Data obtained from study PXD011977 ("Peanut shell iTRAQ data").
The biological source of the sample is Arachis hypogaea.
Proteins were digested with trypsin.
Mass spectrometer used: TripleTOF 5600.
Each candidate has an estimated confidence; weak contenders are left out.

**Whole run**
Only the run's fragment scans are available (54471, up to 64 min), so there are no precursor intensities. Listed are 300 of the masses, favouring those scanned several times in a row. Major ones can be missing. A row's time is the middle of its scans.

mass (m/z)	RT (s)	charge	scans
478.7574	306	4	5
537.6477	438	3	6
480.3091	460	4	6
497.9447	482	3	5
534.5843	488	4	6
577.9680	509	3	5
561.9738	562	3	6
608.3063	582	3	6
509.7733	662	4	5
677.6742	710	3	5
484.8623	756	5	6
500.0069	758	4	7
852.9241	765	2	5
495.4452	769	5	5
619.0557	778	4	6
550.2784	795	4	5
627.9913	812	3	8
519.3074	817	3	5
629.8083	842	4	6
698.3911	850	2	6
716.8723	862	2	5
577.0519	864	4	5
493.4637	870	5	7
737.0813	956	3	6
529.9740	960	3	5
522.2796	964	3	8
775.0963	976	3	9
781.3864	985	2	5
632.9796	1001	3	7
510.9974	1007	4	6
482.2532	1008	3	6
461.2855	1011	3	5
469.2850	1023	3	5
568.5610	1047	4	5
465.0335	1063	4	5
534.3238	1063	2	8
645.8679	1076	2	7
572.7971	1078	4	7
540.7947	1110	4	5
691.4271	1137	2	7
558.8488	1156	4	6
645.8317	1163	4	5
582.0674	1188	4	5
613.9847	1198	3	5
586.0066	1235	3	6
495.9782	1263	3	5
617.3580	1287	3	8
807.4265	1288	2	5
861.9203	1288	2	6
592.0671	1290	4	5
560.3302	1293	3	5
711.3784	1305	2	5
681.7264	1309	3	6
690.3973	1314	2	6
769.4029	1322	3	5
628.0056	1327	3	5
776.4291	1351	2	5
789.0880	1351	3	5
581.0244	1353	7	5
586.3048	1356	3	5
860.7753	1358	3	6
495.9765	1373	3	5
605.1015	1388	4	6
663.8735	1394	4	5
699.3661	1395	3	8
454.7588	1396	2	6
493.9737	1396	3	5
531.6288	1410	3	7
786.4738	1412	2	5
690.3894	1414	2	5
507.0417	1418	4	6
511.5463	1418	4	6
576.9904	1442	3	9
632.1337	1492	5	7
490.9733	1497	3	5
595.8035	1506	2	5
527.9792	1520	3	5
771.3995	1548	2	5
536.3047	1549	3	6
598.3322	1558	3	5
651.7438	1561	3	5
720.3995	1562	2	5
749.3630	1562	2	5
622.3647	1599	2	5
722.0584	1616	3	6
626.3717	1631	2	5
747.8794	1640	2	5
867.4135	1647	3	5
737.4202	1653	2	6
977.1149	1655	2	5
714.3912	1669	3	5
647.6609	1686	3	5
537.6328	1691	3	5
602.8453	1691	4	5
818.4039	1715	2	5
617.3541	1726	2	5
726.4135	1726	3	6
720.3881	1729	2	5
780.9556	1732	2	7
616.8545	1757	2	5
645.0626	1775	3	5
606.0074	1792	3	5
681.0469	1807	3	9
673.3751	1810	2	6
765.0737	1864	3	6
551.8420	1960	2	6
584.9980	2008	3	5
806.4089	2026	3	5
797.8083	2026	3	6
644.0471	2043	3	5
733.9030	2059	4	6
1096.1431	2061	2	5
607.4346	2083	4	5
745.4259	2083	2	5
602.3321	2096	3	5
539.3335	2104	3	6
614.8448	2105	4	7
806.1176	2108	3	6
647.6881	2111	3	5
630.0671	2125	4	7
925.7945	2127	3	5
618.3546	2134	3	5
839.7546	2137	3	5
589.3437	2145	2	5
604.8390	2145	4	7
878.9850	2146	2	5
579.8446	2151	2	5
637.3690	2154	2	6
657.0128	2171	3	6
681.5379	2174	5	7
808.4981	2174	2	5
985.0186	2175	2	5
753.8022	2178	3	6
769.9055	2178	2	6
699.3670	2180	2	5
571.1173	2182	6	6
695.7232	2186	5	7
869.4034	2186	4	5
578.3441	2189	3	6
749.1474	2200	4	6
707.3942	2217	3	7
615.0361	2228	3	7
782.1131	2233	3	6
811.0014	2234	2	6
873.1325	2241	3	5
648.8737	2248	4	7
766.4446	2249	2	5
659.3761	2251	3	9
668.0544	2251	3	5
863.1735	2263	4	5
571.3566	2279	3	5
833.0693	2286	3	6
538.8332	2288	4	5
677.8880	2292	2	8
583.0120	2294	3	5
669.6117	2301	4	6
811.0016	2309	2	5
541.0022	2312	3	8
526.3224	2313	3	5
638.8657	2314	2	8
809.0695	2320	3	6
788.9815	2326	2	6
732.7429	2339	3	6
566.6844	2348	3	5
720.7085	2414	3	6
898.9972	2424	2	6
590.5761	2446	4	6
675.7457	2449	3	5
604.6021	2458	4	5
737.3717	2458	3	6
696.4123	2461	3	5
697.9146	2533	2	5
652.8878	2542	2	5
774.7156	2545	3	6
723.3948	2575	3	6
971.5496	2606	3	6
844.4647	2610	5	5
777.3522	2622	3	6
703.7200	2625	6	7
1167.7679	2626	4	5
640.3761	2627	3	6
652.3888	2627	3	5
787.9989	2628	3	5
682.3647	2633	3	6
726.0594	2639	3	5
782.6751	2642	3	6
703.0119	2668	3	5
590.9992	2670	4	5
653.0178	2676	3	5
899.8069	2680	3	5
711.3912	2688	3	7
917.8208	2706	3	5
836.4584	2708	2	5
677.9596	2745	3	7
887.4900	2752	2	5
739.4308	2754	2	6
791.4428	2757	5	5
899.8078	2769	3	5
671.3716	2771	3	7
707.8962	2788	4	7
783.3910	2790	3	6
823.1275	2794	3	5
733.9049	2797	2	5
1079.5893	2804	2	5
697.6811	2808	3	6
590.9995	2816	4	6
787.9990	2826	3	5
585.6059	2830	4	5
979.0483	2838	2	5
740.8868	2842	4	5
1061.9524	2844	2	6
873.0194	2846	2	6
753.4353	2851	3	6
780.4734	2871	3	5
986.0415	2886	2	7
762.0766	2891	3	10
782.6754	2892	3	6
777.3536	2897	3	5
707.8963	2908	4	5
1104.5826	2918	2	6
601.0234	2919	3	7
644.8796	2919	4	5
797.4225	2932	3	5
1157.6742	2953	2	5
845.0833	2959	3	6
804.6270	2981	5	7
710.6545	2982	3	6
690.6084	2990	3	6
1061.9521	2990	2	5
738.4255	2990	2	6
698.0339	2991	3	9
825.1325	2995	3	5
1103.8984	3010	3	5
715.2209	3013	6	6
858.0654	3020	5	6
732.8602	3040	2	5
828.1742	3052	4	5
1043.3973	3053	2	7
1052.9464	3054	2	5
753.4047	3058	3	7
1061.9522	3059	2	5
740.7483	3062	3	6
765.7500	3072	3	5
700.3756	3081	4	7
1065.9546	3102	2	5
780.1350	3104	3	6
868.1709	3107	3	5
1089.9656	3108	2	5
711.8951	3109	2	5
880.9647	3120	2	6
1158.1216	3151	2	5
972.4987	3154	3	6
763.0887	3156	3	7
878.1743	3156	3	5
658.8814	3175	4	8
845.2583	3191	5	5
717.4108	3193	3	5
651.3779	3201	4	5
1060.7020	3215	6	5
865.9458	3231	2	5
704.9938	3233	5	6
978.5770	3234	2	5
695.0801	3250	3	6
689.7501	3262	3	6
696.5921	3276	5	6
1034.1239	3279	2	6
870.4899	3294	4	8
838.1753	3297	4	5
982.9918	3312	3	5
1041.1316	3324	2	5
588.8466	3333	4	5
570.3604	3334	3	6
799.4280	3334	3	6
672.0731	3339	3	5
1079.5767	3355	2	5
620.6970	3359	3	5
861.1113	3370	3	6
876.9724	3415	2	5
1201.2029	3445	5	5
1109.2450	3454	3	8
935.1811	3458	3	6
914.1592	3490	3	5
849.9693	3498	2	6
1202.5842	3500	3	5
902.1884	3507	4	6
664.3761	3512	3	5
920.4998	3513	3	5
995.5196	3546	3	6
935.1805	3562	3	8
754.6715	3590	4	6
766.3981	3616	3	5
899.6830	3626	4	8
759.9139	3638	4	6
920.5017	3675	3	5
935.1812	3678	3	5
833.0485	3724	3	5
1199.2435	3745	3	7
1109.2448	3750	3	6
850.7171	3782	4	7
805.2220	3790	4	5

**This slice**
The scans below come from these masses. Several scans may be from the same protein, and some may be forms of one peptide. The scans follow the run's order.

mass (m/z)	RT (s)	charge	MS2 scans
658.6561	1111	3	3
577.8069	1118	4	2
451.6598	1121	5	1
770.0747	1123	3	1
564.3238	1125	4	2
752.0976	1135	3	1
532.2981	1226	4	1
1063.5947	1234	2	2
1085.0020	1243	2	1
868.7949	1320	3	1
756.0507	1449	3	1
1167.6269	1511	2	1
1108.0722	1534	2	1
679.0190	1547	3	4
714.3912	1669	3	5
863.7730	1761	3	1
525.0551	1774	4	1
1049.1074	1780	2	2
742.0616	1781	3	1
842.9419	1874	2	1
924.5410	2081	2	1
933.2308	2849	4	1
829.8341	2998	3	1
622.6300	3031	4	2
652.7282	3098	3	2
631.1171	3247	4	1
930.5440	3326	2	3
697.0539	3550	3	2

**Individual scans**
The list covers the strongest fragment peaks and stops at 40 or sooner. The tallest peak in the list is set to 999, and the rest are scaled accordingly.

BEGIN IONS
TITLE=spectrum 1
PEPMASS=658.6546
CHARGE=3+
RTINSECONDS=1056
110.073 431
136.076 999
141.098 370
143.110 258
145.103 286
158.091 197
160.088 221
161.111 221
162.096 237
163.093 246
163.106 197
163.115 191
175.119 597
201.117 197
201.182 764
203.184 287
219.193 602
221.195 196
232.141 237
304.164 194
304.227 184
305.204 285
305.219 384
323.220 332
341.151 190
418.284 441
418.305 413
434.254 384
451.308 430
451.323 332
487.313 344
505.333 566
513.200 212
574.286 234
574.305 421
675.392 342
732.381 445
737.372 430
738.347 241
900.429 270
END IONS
Fragment annotation:
136.076	imm(Y)
158.091	y1-NH3
175.119	y1
341.151	internal PQD
418.305	b1
487.313	b2-H2O
505.333	b2
574.286	y5
737.372	y6
900.429	y7
Suggested sequence: (+304.21)-ISPQDN(+0.98)NYYGLNDR - 0.40; or (+304.21)-ISPQDNN(+0.98)YYGLNDR - 0.30; or (+304.21)-ISPQDNNYYGLNDR with an M+1 precursor - 0.05; or (+304.21)-ISPQ(+0.98)DNNYYGLNDR - 0.05
Protein: K Homology domain-containing protein (Ahy_A09g042730, A0A444XRP0)

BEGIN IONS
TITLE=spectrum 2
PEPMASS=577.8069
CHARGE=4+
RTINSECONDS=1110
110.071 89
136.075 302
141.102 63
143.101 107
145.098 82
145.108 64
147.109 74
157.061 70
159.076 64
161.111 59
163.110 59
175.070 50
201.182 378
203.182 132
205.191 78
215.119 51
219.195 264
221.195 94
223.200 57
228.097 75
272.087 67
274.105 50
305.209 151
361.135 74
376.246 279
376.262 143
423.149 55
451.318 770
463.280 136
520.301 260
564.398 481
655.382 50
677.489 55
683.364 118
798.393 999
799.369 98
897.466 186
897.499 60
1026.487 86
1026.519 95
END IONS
Fragment annotation:
136.075	imm(Y)
157.061	internal SS-H2O
159.076	internal SA
175.070	internal SS
274.105	internal SDA
305.209	cleaved tag
361.135	internal ASSD
376.246	b1
423.149	internal SGYD
451.318	y1
463.280	b2
520.301	b3
564.398	y2
677.489	y3
683.364	b4
798.393	b5
897.466	b6
1026.519	b7
Suggested sequence: (+304.21)-ASGYDVESSASSDAILK(+304.21) - 0.99
Protein: Sulfurtransferase (Ahy_B08g090687, A0A444Y0H7)

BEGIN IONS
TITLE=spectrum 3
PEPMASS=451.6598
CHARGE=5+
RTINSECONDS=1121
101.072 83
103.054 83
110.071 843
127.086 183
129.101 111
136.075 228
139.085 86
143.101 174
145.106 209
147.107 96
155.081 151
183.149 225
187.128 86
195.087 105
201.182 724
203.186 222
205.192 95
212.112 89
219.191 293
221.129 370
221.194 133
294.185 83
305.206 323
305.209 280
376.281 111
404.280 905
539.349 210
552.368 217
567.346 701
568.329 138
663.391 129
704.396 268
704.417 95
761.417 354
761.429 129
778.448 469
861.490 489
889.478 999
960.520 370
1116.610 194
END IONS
Fragment annotation:
101.072	imm(Q)
110.071	imm(H)
127.086	internal GP-CO
136.075	imm(Y)
155.081	internal GP
195.087	internal HG
376.281	a1
404.280	b1
539.349	a2
552.368	y2
567.346	b2
663.391	y3-NH3
704.396	b3
761.429	b4
861.490	a5
889.478	b5
960.520	b6
1116.610	b8
Suggested sequence: (+304.21)-VYHGQAVGPITFQTK(+304.21) - 0.99
Protein: Sulfurtransferase (Ahy_B08g090687, A0A444Y0H7)

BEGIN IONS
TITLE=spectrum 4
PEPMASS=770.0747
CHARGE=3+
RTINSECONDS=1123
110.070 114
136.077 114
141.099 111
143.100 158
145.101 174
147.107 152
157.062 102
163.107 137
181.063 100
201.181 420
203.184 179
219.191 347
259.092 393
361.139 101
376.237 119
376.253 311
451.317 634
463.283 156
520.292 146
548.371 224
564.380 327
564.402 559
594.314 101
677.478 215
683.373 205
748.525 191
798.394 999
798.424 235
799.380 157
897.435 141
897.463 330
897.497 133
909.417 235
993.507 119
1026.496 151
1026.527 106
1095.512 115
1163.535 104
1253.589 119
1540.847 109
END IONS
The same neutral mass as scan 2, in a different charge state and at about the same time. Shared peaks include that scan's b1, b2, b4, b5, b6, y1, y2 and y3.
Fragment annotation:
136.077	imm(Y)
361.139	internal ASSD
376.253	b1
451.317	y1
463.283	b2
564.402	y2
677.478	y3
683.373	b4
748.525	y4
798.394	b5
897.463	b6
1026.496	b7
1095.512	b8-H2O
1253.589	b10-H2O
Suggested sequence: (+304.21)-ASGYDVESSASSDAILK(+304.21) - 0.99
Protein: Sulfurtransferase (Ahy_B08g090687, A0A444Y0H7)

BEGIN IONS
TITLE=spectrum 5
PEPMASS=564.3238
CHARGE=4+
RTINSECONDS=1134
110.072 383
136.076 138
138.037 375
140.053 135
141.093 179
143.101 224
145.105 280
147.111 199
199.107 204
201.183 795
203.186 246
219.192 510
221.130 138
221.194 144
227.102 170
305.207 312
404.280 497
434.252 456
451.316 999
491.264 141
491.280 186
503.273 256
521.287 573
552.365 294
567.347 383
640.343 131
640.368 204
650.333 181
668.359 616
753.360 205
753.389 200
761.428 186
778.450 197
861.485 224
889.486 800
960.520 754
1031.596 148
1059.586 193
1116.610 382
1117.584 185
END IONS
The same neutral mass as scan 3, at another charge and at about the same time. Recurring here: scan 3's b1, b2, b4, b5, b6, b8 and y2.
Fragment annotation:
110.072	imm(H)
136.076	imm(Y)
404.280	b1
451.316	y1
521.287	b7-H2O++
552.365	y2
567.347	b2
761.428	b4
861.485	a5
889.486	b5
960.520	b6
1031.596	a7
1059.586	b7
1116.610	b8
Suggested sequence: (+304.21)-VYHGQAVGPITFQTK(+304.21) - 0.99
Protein: Sulfurtransferase (Ahy_B08g090687, A0A444Y0H7)

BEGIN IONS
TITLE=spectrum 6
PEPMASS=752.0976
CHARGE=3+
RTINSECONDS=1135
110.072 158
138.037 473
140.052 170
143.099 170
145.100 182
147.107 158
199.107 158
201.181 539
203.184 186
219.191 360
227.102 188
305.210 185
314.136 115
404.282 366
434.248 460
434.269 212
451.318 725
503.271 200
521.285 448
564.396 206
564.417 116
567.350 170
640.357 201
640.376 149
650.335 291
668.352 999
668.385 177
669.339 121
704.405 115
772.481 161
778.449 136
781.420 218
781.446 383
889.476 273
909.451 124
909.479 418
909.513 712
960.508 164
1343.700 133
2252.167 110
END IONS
Same neutral mass as scan 5, in a different charge state and at about the same time. Recurring here: that scan's b1, b2, b5, b6 and y1.
Fragment annotation:
110.072	imm(H)
404.282	b1
451.318	y1
521.285	b7-H2O++
567.350	b2
704.405	b3
889.476	b5
960.508	b6
Suggested sequence: (+304.21)-VYHGQAVGPITFQTK(+304.21) - 0.90
Protein: Sulfurtransferase (Ahy_B08g090687, A0A444Y0H7)

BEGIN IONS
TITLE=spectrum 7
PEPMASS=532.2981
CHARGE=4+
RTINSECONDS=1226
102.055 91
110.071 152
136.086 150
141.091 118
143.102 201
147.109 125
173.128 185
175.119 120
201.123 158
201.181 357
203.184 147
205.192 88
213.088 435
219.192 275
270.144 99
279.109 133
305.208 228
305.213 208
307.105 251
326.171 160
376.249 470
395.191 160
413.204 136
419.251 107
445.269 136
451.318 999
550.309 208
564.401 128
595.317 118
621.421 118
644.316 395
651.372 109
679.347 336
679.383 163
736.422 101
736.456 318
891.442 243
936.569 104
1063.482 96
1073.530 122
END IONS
Fragment annotation:
102.055	imm(E)
305.213	cleaved tag
326.171	internal PDL
376.249	b1
413.204	internal PDLS
445.269	b2-H2O
451.318	y1
550.309	b3
564.401	y2
621.421	y3
679.347	b4
736.456	y4
891.442	b6
936.569	y6
1073.530	b8-H2O
Suggested sequence: (+304.21)-ASSEPDLSVTVN(+0.98)GLK(+304.21) - 0.98
Protein: dihydropyrimidine dehydrogenase (NADP(+)) (Ahy_A05g022739, A0A445D1B7)

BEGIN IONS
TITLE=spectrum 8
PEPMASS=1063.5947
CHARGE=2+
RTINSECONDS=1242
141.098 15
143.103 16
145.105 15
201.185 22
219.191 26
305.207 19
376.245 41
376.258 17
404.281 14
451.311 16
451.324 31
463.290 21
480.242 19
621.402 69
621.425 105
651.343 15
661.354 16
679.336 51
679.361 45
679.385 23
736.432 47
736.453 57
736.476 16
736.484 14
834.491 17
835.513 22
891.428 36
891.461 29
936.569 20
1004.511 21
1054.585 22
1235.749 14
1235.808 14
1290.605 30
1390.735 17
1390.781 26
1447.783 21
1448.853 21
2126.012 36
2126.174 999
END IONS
The same neutral mass as scan 7, at another charge and at about the same time. Shared peaks include that scan's b1, b4, b6, y1, y3, y4 and y6.
Fragment annotation:
376.245	b1
451.324	y1
463.290	b2
621.425	y3
661.354	b4-H2O
679.361	b4
736.453	y4
835.513	y5
891.428	b6
936.569	y6
1004.511	b7
1054.585	precursor-H2O++
1235.749	y9
1390.735	b11
2126.174	precursor
Suggested sequence: (+304.21)-ASSEPDLSVTVN(+0.98)GLK(+304.21) - 0.99
Protein: dihydropyrimidine dehydrogenase (NADP(+)) (Ahy_A05g022739, A0A445D1B7)

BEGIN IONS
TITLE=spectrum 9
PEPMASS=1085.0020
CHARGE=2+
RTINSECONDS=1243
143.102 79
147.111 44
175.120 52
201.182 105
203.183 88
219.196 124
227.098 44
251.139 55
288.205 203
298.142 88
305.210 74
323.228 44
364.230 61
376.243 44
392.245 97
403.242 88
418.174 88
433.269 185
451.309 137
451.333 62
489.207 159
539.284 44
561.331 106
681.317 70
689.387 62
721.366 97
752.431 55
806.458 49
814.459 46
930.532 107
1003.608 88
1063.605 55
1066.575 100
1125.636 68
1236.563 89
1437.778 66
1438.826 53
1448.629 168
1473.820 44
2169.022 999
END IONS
Fragment annotation:
175.120	y1
288.205	y2
433.269	b1
561.331	b2
681.317	y5
721.366	b3
1236.563	y10
1448.629	y12
Suggested sequence: (+304.21)-QQC(+57.02)PDAYSYAYDDLR - 0.99
Protein: Thaumatin-like protein (Ahy_A02g005535, A0A445E7E4)

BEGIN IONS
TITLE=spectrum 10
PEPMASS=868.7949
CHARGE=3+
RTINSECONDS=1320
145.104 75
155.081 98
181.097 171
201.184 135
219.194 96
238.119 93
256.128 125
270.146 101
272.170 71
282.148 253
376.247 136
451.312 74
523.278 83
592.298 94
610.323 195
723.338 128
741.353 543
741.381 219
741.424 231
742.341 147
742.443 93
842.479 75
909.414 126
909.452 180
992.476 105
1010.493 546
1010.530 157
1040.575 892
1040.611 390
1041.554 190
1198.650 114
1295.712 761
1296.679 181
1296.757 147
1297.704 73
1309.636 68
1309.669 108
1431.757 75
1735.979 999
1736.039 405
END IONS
Fragment annotation:
155.081	internal PG
238.119	internal TPG-H2O
256.128	internal TPG
270.146	internal PAT
272.170	y2
523.278	b2
592.298	b3-H2O
610.323	b3
723.338	b4-H2O
741.353	b4
741.424	y7
842.479	y8
909.452	b6
992.476	b7-H2O
1010.493	b7
1040.575	y10
1198.650	y12
1295.712	y13
1309.636	b10
Suggested sequence: (+304.21)-SMSMPATPTTPGTPTTPLSATPR - 0.90
Protein: Auxin-repressed protein (Ahy_A03g011537, A0A445DR17)

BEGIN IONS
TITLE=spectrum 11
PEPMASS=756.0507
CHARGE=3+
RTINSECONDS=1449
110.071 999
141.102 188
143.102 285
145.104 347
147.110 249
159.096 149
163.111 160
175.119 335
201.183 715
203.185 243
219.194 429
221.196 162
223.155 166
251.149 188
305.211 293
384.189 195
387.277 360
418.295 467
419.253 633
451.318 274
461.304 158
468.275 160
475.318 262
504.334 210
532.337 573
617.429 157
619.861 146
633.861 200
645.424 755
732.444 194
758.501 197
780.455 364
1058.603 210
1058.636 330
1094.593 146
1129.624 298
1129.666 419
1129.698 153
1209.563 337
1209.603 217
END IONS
Fragment annotation:
175.119	y1
305.211	cleaved tag
Suggested sequence: IK(+304.21)VDNPIVEMDGDEMTR - 0.60
Protein: Isocitrate dehydrogenase [NADP] (Ahy_A07g032256, A0A444YCA5), if the peptide is right

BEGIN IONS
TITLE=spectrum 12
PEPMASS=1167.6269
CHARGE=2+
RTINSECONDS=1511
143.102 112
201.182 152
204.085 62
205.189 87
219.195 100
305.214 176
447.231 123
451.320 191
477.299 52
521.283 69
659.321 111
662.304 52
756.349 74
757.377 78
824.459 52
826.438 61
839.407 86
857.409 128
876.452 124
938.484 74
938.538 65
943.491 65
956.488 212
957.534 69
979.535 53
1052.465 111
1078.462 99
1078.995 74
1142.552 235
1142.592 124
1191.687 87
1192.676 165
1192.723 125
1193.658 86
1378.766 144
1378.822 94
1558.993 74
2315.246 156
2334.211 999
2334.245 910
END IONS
Fragment annotation:
305.214	cleaved tag
451.320	y1
839.407	b4-H2O
857.409	b4
938.484	b5-H2O
956.488	b5
1142.552	b6
1192.676	y9
1378.766	y10
2334.245	precursor
Suggested sequence: (+304.21)-C(+57.02)QYTVWPGTLTGSQK(+304.21) - 0.90
Protein: Thaumatin-like protein (Ahy_A02g005535, A0A445E7E4)

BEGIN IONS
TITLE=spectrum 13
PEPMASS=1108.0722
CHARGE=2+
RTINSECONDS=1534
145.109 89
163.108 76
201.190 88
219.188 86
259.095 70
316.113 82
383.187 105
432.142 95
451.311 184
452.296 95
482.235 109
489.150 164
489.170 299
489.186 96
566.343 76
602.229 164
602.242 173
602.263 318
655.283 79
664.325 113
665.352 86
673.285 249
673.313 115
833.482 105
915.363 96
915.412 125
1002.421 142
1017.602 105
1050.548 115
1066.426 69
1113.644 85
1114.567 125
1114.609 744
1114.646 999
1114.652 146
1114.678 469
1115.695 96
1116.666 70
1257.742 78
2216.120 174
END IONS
Fragment annotation:
316.113	internal EEG
432.142	b3
451.311	y1
489.170	b4
566.343	y2
602.242	b5
655.283	b6-H2O
673.285	b6
1002.421	b9
1017.602	y7
1114.646	y8
Suggested sequence: (+42.01)-MEEGLAQNSVPPSGPIDK(+304.21) - 0.99
Protein: Histone-lysine N-methyltransferase (Ahy_A10g047058, A0A445B1D4)

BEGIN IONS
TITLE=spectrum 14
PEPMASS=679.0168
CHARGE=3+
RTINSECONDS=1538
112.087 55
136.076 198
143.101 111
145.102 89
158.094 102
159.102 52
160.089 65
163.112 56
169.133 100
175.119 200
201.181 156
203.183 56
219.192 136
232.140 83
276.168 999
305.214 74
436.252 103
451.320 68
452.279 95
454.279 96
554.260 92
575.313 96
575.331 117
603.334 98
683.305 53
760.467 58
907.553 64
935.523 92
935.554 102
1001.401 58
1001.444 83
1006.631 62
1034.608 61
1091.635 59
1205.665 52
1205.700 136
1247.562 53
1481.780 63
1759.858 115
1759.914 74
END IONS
Fragment annotation:
112.087	imm(R-NH3)
136.076	imm(Y)
158.094	y1-NH3
175.119	y1
276.168	y2
305.214	cleaved tag
436.252	b1
554.260	y4
575.331	b2-NH3
603.334	b8++
683.305	y5
907.553	a5
935.554	b5
1001.444	y8
1034.608	b6
1091.635	b7
1205.665	b8
1247.562	y10
1481.780	b10
1759.858	b12
Suggested sequence: (+304.21)-MRPVFVGNFEYDTR - 0.99
Protein: RRM domain-containing protein (Ahy_A06g027706, A0A445CPJ0)

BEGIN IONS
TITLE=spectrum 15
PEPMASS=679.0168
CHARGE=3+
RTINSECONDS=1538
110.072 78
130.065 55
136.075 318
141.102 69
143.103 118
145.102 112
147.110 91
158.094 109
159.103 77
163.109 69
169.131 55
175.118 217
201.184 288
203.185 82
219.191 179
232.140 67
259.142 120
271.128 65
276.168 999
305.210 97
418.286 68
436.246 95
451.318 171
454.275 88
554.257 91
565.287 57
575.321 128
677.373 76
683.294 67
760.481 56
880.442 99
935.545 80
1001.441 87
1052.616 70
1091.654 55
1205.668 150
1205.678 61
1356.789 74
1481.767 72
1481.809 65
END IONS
The same precursor as scan 14 and at about the same time. Shared peaks include scan 14's b7, b8, b10, y1, y2, y4, y5 and y8.
Fragment annotation:
136.075	imm(Y)
158.094	y1-NH3
175.118	y1
259.142	y2-NH3
276.168	y2
305.210	cleaved tag
436.246	b1
554.257	y4
575.321	b2-NH3
683.294	y5
880.442	b12++
935.545	b5
1001.441	y8
1091.654	b7
1205.678	b8
1481.767	b10
Suggested sequence: (+304.21)-MRPVFVGNFEYDTR - 0.99
Protein: RRM domain-containing protein (Ahy_A06g027706, A0A445CPJ0)

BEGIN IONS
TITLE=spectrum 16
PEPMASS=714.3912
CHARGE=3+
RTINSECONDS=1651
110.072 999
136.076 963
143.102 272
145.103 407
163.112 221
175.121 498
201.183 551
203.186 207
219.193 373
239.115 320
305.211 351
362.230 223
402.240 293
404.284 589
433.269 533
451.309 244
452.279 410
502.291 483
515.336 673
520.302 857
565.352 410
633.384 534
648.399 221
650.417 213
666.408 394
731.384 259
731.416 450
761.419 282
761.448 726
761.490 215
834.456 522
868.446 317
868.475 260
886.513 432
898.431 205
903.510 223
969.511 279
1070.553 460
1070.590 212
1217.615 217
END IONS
Fragment annotation:
110.072	imm(H)
136.076	imm(Y)
175.121	y1
239.115	internal TH
305.211	cleaved tag
362.230	b1
402.240	y3
433.269	b2
502.291	b3-H2O
515.336	y4
520.302	b3
633.384	b4
731.416	y6
761.448	b5
868.475	y7
969.511	y8
1070.553	y9
1217.615	y10
Suggested sequence: (+304.21)-GASLQYFTTHTDLVQR - 0.90
Protein: dihydropyrimidine dehydrogenase (NADP(+)) (Ahy_A05g022739, A0A445D1B7)

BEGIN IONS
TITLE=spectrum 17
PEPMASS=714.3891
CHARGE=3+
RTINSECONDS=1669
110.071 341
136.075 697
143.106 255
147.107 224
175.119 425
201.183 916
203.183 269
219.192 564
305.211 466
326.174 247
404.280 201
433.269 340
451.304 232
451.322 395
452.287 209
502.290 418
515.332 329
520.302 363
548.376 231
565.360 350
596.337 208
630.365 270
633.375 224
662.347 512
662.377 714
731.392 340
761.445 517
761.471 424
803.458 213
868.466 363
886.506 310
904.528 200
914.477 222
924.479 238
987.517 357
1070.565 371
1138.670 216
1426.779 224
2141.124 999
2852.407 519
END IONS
The same precursor as scan 16 and at about the same time. Recurring here: scan 16's b2, b3, b4, b5, y1, y4, y7 and y9.
Fragment annotation:
110.071	imm(H)
136.075	imm(Y)
175.119	y1
305.211	cleaved tag
433.269	b2
502.290	b3-H2O
515.332	y4
520.302	b3
630.365	y5
633.375	b4
731.392	y6
761.445	b5
868.466	y7
1070.565	y9
2141.124	precursor
Suggested sequence: (+304.21)-GASLQYFTTHTDLVQR - 0.90
Protein: dihydropyrimidine dehydrogenase (NADP(+)) (Ahy_A05g022739, A0A445D1B7)

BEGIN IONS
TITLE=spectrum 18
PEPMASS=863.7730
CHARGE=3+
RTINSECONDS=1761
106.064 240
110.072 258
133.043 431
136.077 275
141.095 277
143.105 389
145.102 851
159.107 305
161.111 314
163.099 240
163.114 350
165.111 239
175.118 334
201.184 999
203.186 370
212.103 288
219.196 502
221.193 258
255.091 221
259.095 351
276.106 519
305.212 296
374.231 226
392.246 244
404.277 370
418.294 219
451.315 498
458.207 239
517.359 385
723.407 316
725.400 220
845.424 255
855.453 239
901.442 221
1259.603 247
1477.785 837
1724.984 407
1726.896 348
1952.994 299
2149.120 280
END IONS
Fragment annotation:
133.043	imm(C(cam))
136.077	imm(Y)
276.106	y2
305.212	cleaved tag
392.246	b1
723.407	b4-H2O
901.442	b5
1477.785	b8
1952.994	b12
2149.120	b14-H2O
Suggested sequence: (+304.21)-STFTC(+57.02)SGK(+304.21)PNYTITFC(+57.02)P - 0.90
Protein: Thaumatin-like protein (Ahy_A02g005535, A0A445E7E4)

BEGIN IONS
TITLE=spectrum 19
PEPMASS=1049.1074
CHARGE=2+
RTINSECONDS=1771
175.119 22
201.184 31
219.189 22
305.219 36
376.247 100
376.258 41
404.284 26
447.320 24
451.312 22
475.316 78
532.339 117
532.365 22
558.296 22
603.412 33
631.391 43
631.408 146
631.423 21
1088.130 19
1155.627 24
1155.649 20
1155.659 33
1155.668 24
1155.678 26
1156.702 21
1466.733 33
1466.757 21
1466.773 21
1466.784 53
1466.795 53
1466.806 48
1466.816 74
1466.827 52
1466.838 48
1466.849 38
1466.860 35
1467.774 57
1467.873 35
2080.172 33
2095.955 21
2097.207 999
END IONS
Fragment annotation:
175.119	y1
376.247	b1
447.320	a2
475.316	b2
532.339	b3
558.296	y5
603.412	a4
631.408	b4
1155.649	y12
1466.795	y15
2097.207	precursor
Suggested sequence: (+304.21)-AVGVPVDASGLVGISPAQR - 0.90
Protein: Histone-lysine N-methyltransferase (Ahy_A10g047058, A0A445B1D4)

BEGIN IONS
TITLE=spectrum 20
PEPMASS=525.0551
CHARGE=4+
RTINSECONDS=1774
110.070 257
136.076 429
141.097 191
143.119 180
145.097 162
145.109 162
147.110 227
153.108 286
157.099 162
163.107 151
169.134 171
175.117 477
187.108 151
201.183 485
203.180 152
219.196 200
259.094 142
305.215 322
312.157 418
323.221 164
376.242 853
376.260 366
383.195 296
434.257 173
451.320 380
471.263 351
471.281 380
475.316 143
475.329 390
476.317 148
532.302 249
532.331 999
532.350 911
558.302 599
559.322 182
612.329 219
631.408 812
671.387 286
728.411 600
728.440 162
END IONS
Same neutral mass as scan 19, in a different charge state and at about the same time. Shared peaks include that scan's b2, b3, b4, y1 and y5.
Fragment annotation:
175.117	y1
312.157	internal PVD
471.263	y4
475.316	b2
532.331	b3
558.302	y5
631.408	b4
671.387	y6
728.411	y7
Suggested sequence: (+304.21)-AVGVPVDASGLVGISPAQR - 0.90
Protein: Histone-lysine N-methyltransferase (Ahy_A10g047058, A0A445B1D4)

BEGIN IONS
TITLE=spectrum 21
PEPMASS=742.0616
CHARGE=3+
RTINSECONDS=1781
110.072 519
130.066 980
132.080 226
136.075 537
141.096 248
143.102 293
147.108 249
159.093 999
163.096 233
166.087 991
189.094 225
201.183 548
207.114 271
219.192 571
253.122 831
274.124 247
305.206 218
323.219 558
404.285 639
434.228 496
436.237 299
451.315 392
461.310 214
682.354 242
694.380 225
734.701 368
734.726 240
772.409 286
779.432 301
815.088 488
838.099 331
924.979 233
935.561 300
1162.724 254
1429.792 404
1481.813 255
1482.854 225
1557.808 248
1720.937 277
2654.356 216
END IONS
Fragment annotation:
924.979	y16++
Suggested sequence: (+304.21)-ATAQMMVLTTQVDNLQR - 0.60; or (+304.21)-SASEGRYK(+304.21)DNDAFR - 0.15
Protein: NAB domain-containing protein (Ahy_B05g078882, A0A444Z8E2), if the peptide is right

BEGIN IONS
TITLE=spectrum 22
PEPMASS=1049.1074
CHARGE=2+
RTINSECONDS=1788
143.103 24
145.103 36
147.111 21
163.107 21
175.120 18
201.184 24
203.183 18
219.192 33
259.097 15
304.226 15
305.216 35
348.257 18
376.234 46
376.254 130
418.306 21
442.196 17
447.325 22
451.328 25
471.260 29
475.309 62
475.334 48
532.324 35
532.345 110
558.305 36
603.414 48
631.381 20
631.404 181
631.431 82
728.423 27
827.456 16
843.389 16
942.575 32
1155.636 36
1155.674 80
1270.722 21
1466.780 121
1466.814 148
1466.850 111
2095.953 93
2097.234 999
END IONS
The same precursor as scan 19 and at about the same time. Recurring here: that scan's b1, b2, b3, b4, y1, y5, y12 and y15.
Fragment annotation:
175.120	y1
348.257	a1
376.254	b1
447.325	a2
471.260	y4
475.309	b2
532.345	b3
558.305	y5
603.414	a4
631.404	b4
827.456	y8
942.575	b7
1155.636	y12
1270.722	b11
1466.780	y15
Suggested sequence: (+304.21)-AVGVPVDASGLVGISPAQR - 0.99
Protein: Histone-lysine N-methyltransferase (Ahy_A10g047058, A0A445B1D4)

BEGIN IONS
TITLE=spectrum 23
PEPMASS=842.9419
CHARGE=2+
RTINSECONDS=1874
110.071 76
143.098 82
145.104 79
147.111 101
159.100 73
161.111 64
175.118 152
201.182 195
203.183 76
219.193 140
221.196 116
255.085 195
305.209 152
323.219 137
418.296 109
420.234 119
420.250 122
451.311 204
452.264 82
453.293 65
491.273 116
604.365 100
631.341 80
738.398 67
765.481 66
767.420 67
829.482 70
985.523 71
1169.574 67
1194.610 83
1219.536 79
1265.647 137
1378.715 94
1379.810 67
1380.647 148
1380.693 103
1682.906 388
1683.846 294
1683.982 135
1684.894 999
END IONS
Fragment annotation:
175.118	y1
420.234	b1
491.273	b2
604.365	b3
631.341	y5
767.420	b4
1169.574	b8
1194.610	y10
1265.647	y11
Suggested sequence: (+304.21)-DALYTADDLLDR - 0.99
Protein: cyclin-dependent kinase (Ahy_B02g057875, A0A445ADC6)

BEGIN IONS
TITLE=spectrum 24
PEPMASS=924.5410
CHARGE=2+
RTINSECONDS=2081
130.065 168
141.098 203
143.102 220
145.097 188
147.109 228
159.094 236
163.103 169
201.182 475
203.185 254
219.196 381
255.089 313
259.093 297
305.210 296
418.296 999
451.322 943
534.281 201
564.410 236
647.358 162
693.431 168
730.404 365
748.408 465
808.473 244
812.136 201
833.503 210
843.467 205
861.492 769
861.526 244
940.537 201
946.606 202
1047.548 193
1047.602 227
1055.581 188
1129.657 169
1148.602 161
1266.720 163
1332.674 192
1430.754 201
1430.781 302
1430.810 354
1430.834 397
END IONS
Fragment annotation:
305.210	cleaved tag
418.296	b1
451.322	y1
1430.781	y10
Suggested sequence: (+304.21)-LPDYGIISFSK(+304.21) - 0.15; or (+304.21)-LVFYVNDEIK(+304.21) - 0.15
Protein: cyclin-dependent kinase (Ahy_B02g057875, A0A445ADC6), if the peptide is right

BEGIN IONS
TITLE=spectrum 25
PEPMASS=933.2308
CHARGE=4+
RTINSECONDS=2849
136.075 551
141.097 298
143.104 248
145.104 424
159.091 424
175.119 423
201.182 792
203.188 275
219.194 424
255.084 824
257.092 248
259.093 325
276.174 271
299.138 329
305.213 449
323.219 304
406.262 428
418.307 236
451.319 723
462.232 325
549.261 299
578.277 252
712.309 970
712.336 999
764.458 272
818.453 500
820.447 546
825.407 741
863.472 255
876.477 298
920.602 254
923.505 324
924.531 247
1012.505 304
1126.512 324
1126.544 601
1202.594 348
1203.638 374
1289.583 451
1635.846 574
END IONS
Fragment annotation:
136.075	imm(Y)
159.091	imm(W)
175.119	y1
305.213	cleaved tag
406.262	b1
462.232	y4
549.261	y5
712.336	y6
818.453	b9++
825.407	y7
923.505	b11++
1126.512	y9
1289.583	y10
Suggested sequence: (+304.21)-TIGSDYFDK(+304.21)PLPNSPTVYDWLYSGETR - 0.90
Protein: Auxin-repressed protein (Ahy_A03g011537, A0A445DR17)

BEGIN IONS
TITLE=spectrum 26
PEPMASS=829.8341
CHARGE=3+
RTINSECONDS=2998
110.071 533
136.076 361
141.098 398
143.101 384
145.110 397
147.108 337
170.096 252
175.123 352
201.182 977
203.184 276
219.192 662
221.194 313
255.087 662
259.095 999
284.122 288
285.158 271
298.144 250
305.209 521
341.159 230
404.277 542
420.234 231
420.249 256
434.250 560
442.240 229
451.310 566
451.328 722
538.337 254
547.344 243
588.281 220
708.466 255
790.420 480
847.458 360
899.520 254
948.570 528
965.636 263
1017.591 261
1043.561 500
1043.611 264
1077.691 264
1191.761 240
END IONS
Fragment annotation:
420.234	b1
451.310	y1
965.636	b3
Suggested sequence: (+304.21)-DK(+304.21)LILPFMELDIK(+304.21) - 0.45; or (+304.21)-TQLK(+304.21)QSRNSQVGTK(+304.21) - 0.20
Protein: Isocitrate dehydrogenase [NADP] (Ahy_A07g032256, A0A444YCA5), if the peptide is right

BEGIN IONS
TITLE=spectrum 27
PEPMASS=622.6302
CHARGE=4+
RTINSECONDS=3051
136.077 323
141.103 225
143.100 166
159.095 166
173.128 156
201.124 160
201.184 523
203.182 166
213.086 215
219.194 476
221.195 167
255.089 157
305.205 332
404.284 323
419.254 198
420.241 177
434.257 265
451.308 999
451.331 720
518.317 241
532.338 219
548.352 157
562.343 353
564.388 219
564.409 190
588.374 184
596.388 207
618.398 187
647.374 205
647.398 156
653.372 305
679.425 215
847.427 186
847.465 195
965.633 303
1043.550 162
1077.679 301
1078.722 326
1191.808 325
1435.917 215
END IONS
Fragment annotation:
420.241	b1
451.331	y1
564.409	y2
679.425	y3
965.633	b3
1078.722	b4
1191.808	b5
1435.917	b7
Suggested sequence: (+304.21)-DK(+304.21)LILPFMELDIK(+304.21) - 0.99
Protein: Isocitrate dehydrogenase [NADP] (Ahy_A07g032256, A0A444YCA5)

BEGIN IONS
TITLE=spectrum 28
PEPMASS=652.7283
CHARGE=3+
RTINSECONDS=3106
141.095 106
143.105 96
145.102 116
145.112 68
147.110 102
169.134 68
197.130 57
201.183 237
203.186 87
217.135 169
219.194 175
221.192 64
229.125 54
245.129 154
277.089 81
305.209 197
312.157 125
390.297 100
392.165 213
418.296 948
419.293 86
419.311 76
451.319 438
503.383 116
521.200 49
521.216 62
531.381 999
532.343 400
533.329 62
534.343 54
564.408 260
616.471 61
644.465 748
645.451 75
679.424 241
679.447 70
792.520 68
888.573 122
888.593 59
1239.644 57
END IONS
Compared with scan 27, this peptide measures about 531.33 Da lighter. The peaks in common include scan 27's y1, y2 and y3.
Fragment annotation:
217.135	internal PF-CO
245.129	internal PF
390.297	a1
392.165	internal PFM(+15.99)
418.296	b1
451.319	y1
503.383	a2
531.381	b2
564.408	y2
616.471	a3
644.465	b3
679.424	y3
792.520	y4
888.593	b5
Suggested sequence: (+304.21)-LILPFM(+15.99)ELDIK(+304.21) - 0.99
Protein: Isocitrate dehydrogenase [NADP] (Ahy_A07g032256, A0A444YCA5)

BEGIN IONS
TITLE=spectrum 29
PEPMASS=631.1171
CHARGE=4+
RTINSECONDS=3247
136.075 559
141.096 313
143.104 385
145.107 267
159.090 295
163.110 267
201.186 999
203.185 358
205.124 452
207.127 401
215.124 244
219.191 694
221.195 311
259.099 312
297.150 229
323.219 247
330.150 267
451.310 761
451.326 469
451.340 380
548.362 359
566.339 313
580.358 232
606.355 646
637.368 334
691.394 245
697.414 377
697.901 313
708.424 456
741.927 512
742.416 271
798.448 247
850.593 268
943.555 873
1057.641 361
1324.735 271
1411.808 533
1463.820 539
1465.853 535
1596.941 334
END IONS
Fragment annotation:
451.310	y1
566.339	y2
606.355	b5++
691.394	y4-NH3
697.414	b7-H2O++
697.901	b7-NH3++
708.424	y4
741.927	b8++
850.593	b2
1411.808	b7
Suggested sequence: (+304.21)-K(+304.21)IMDDISAIFAAADK(+304.21) - 0.99
Protein: NADH:ubiquinone reductase (non-electrogenic) (Ahy_B03g066936, A0A445A5B6)

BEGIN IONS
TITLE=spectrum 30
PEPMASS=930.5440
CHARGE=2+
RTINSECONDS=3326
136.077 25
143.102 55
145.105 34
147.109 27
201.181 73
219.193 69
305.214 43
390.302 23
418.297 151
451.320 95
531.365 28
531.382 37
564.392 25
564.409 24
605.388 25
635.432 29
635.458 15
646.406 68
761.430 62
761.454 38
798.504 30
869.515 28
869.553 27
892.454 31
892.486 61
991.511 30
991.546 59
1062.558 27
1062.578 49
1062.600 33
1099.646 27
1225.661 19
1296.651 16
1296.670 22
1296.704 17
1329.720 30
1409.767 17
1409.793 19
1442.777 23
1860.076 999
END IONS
Fragment annotation:
136.077	imm(Y)
305.214	cleaved tag
390.302	a1
418.297	b1
451.320	y1
531.382	b2
564.409	y2
635.432	y3
646.406	b3
761.430	b4
798.504	y4
869.553	y5
892.486	b5
991.546	b6
1062.578	b7
1099.646	y7
1225.661	b8
1296.670	b9
1329.720	y9
1409.767	b10
1442.777	y10
1860.076	precursor
Suggested sequence: (+304.21)-LIDDMVAYALK(+304.21) - 0.99
Protein: Isocitrate dehydrogenase [NADP] (Ahy_A07g032256, A0A444YCA5)

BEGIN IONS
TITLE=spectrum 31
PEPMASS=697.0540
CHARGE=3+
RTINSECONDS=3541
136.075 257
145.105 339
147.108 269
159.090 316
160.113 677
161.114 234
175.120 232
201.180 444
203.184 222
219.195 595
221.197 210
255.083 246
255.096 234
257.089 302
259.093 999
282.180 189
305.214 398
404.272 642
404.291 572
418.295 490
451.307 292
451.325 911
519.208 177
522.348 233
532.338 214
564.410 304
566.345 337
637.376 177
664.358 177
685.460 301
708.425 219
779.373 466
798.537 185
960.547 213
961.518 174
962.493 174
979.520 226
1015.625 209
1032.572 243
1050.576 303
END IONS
Against scan 29, this peptide measures about 432.30 Da lighter. Recurring here: that scan's y2 and y4. Moved by the same mass: scan 29's b2 to 418.295 (b1 here), b7 to 979.520 (b6 here).
Fragment annotation:
305.214	cleaved tag
418.295	b1
451.325	y1
566.345	y2
637.376	y3
664.358	b3
708.425	y4
979.520	b6
Suggested sequence: (+304.21)-IMDDISAIFAAADK(+304.21) - 0.99
Protein: NADH:ubiquinone reductase (non-electrogenic) (Ahy_B03g066936, A0A445A5B6)

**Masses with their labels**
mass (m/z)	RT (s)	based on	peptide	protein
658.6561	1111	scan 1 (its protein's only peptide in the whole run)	(+304.21)-ISPQDN(+0.98)NYYGLNDR (modification uncertain)	K Homology domain-containing protein (A0A444XRP0) (rests on one peptide)
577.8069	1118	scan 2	(+304.21)-ASGYDVESSASSDAILK(+304.21)	Sulfurtransferase (A0A444Y0H7)
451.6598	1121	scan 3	(+304.21)-VYHGQAVGPITFQTK(+304.21)	Sulfurtransferase (A0A444Y0H7)
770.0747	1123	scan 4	(+304.21)-ASGYDVESSASSDAILK(+304.21)	Sulfurtransferase (A0A444Y0H7)
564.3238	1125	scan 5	(+304.21)-VYHGQAVGPITFQTK(+304.21)	Sulfurtransferase (A0A444Y0H7)
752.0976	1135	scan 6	(+304.21)-VYHGQAVGPITFQTK(+304.21)	Sulfurtransferase (A0A444Y0H7)
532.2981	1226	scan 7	(+304.21)-ASSEPDLSVTVN(+0.98)GLK(+304.21)	dihydropyrimidine dehydrogenase (NADP(+)) (A0A445D1B7)
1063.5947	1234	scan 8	(+304.21)-ASSEPDLSVTVN(+0.98)GLK(+304.21)	dihydropyrimidine dehydrogenase (NADP(+)) (A0A445D1B7)
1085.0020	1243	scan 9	(+304.21)-QQC(+57.02)PDAYSYAYDDLR	Thaumatin-like protein (A0A445E7E4)
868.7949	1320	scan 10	(+304.21)-SMSMPATPTTPGTPTTPLSATPR	Auxin-repressed protein (A0A445DR17)
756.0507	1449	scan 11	IK(+304.21)VDNPIVEMDGDEMTR (uncertain)	Isocitrate dehydrogenase [NADP] (A0A444YCA5), if the peptide is right
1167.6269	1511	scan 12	(+304.21)-C(+57.02)QYTVWPGTLTGSQK(+304.21)	Thaumatin-like protein (A0A445E7E4)
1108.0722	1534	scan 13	(+42.01)-MEEGLAQNSVPPSGPIDK(+304.21)	Histone-lysine N-methyltransferase (A0A445B1D4)
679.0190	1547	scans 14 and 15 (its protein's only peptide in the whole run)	(+304.21)-MRPVFVGNFEYDTR	RRM domain-containing protein (A0A445CPJ0) (rests on one peptide)
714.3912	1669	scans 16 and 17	(+304.21)-GASLQYFTTHTDLVQR	dihydropyrimidine dehydrogenase (NADP(+)) (A0A445D1B7)
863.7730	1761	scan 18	(+304.21)-STFTC(+57.02)SGK(+304.21)PNYTITFC(+57.02)P	Thaumatin-like protein (A0A445E7E4)
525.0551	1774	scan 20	(+304.21)-AVGVPVDASGLVGISPAQR	Histone-lysine N-methyltransferase (A0A445B1D4)
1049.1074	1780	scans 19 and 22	(+304.21)-AVGVPVDASGLVGISPAQR	Histone-lysine N-methyltransferase (A0A445B1D4)
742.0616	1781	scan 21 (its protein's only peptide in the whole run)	(+304.21)-ATAQMMVLTTQVDNLQR (uncertain)	NAB domain-containing protein (A0A444Z8E2), if the peptide is right (rests on one peptide)
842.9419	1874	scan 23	(+304.21)-DALYTADDLLDR	cyclin-dependent kinase (A0A445ADC6)
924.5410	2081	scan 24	(+304.21)-LPDYGIISFSK(+304.21) (only a guess)	cyclin-dependent kinase (A0A445ADC6), if the peptide is right
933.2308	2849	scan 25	(+304.21)-TIGSDYFDK(+304.21)PLPNSPTVYDWLYSGETR	Auxin-repressed protein (A0A445DR17)
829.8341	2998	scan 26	(+304.21)-DK(+304.21)LILPFMELDIK(+304.21) (only a guess)	Isocitrate dehydrogenase [NADP] (A0A444YCA5), if the peptide is right
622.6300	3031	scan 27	(+304.21)-DK(+304.21)LILPFMELDIK(+304.21)	Isocitrate dehydrogenase [NADP] (A0A444YCA5)
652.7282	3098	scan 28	(+304.21)-LILPFM(+15.99)ELDIK(+304.21)	Isocitrate dehydrogenase [NADP] (A0A444YCA5)
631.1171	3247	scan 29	(+304.21)-K(+304.21)IMDDISAIFAAADK(+304.21)	NADH:ubiquinone reductase (non-electrogenic) (A0A445A5B6)
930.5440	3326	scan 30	(+304.21)-LIDDMVAYALK(+304.21)	Isocitrate dehydrogenase [NADP] (A0A444YCA5)
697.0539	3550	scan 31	(+304.21)-IMDDISAIFAAADK(+304.21)	NADH:ubiquinone reductase (non-electrogenic) (A0A445A5B6)

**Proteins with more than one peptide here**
- Scans 2, 3, 4, 5 and 6: 2 peptides of Sulfurtransferase (Ahy_B08g090687, A0A444Y0H7). These scans cover residues 202-218 and 229-243 of its 462 residues.
- Scans 7, 8, 16 and 17: 2 peptides of dihydropyrimidine dehydrogenase (NADP(+)) (Ahy_A05g022739, A0A445D1B7). These scans cover residues 47-61 and 377-392 of its 428 residues.
- Scans 9, 12 and 18: 3 peptides of Thaumatin-like protein (Ahy_A02g005535, A0A445E7E4). These scans cover residues 57-71 and 238-269 of its 269 residues.
- Scans 10 and 25: 2 peptides of Auxin-repressed protein (Ahy_A03g011537, A0A445DR17). These scans cover residues 49-71 and 91-117 of its 121 residues.
- Scans 13, 19, 20 and 22: 2 peptides of Histone-lysine N-methyltransferase (Ahy_A10g047058, A0A445B1D4). These scans cover residues 1-18 and 116-134 of its 726 residues.
- Scans 27, 28 and 30: 3 peptides of Isocitrate dehydrogenase [NADP] (Ahy_A07g032256, A0A444YCA5). These scans cover residues 30-42 and 251-261 of its 411 residues. Scans 11 and 26 may belong here too.
- Scans 29 and 31: 2 peptides of NADH:ubiquinone reductase (non-electrogenic) (Ahy_B03g066936, A0A445A5B6). These scans cover residues 380-394 of its 1145 residues.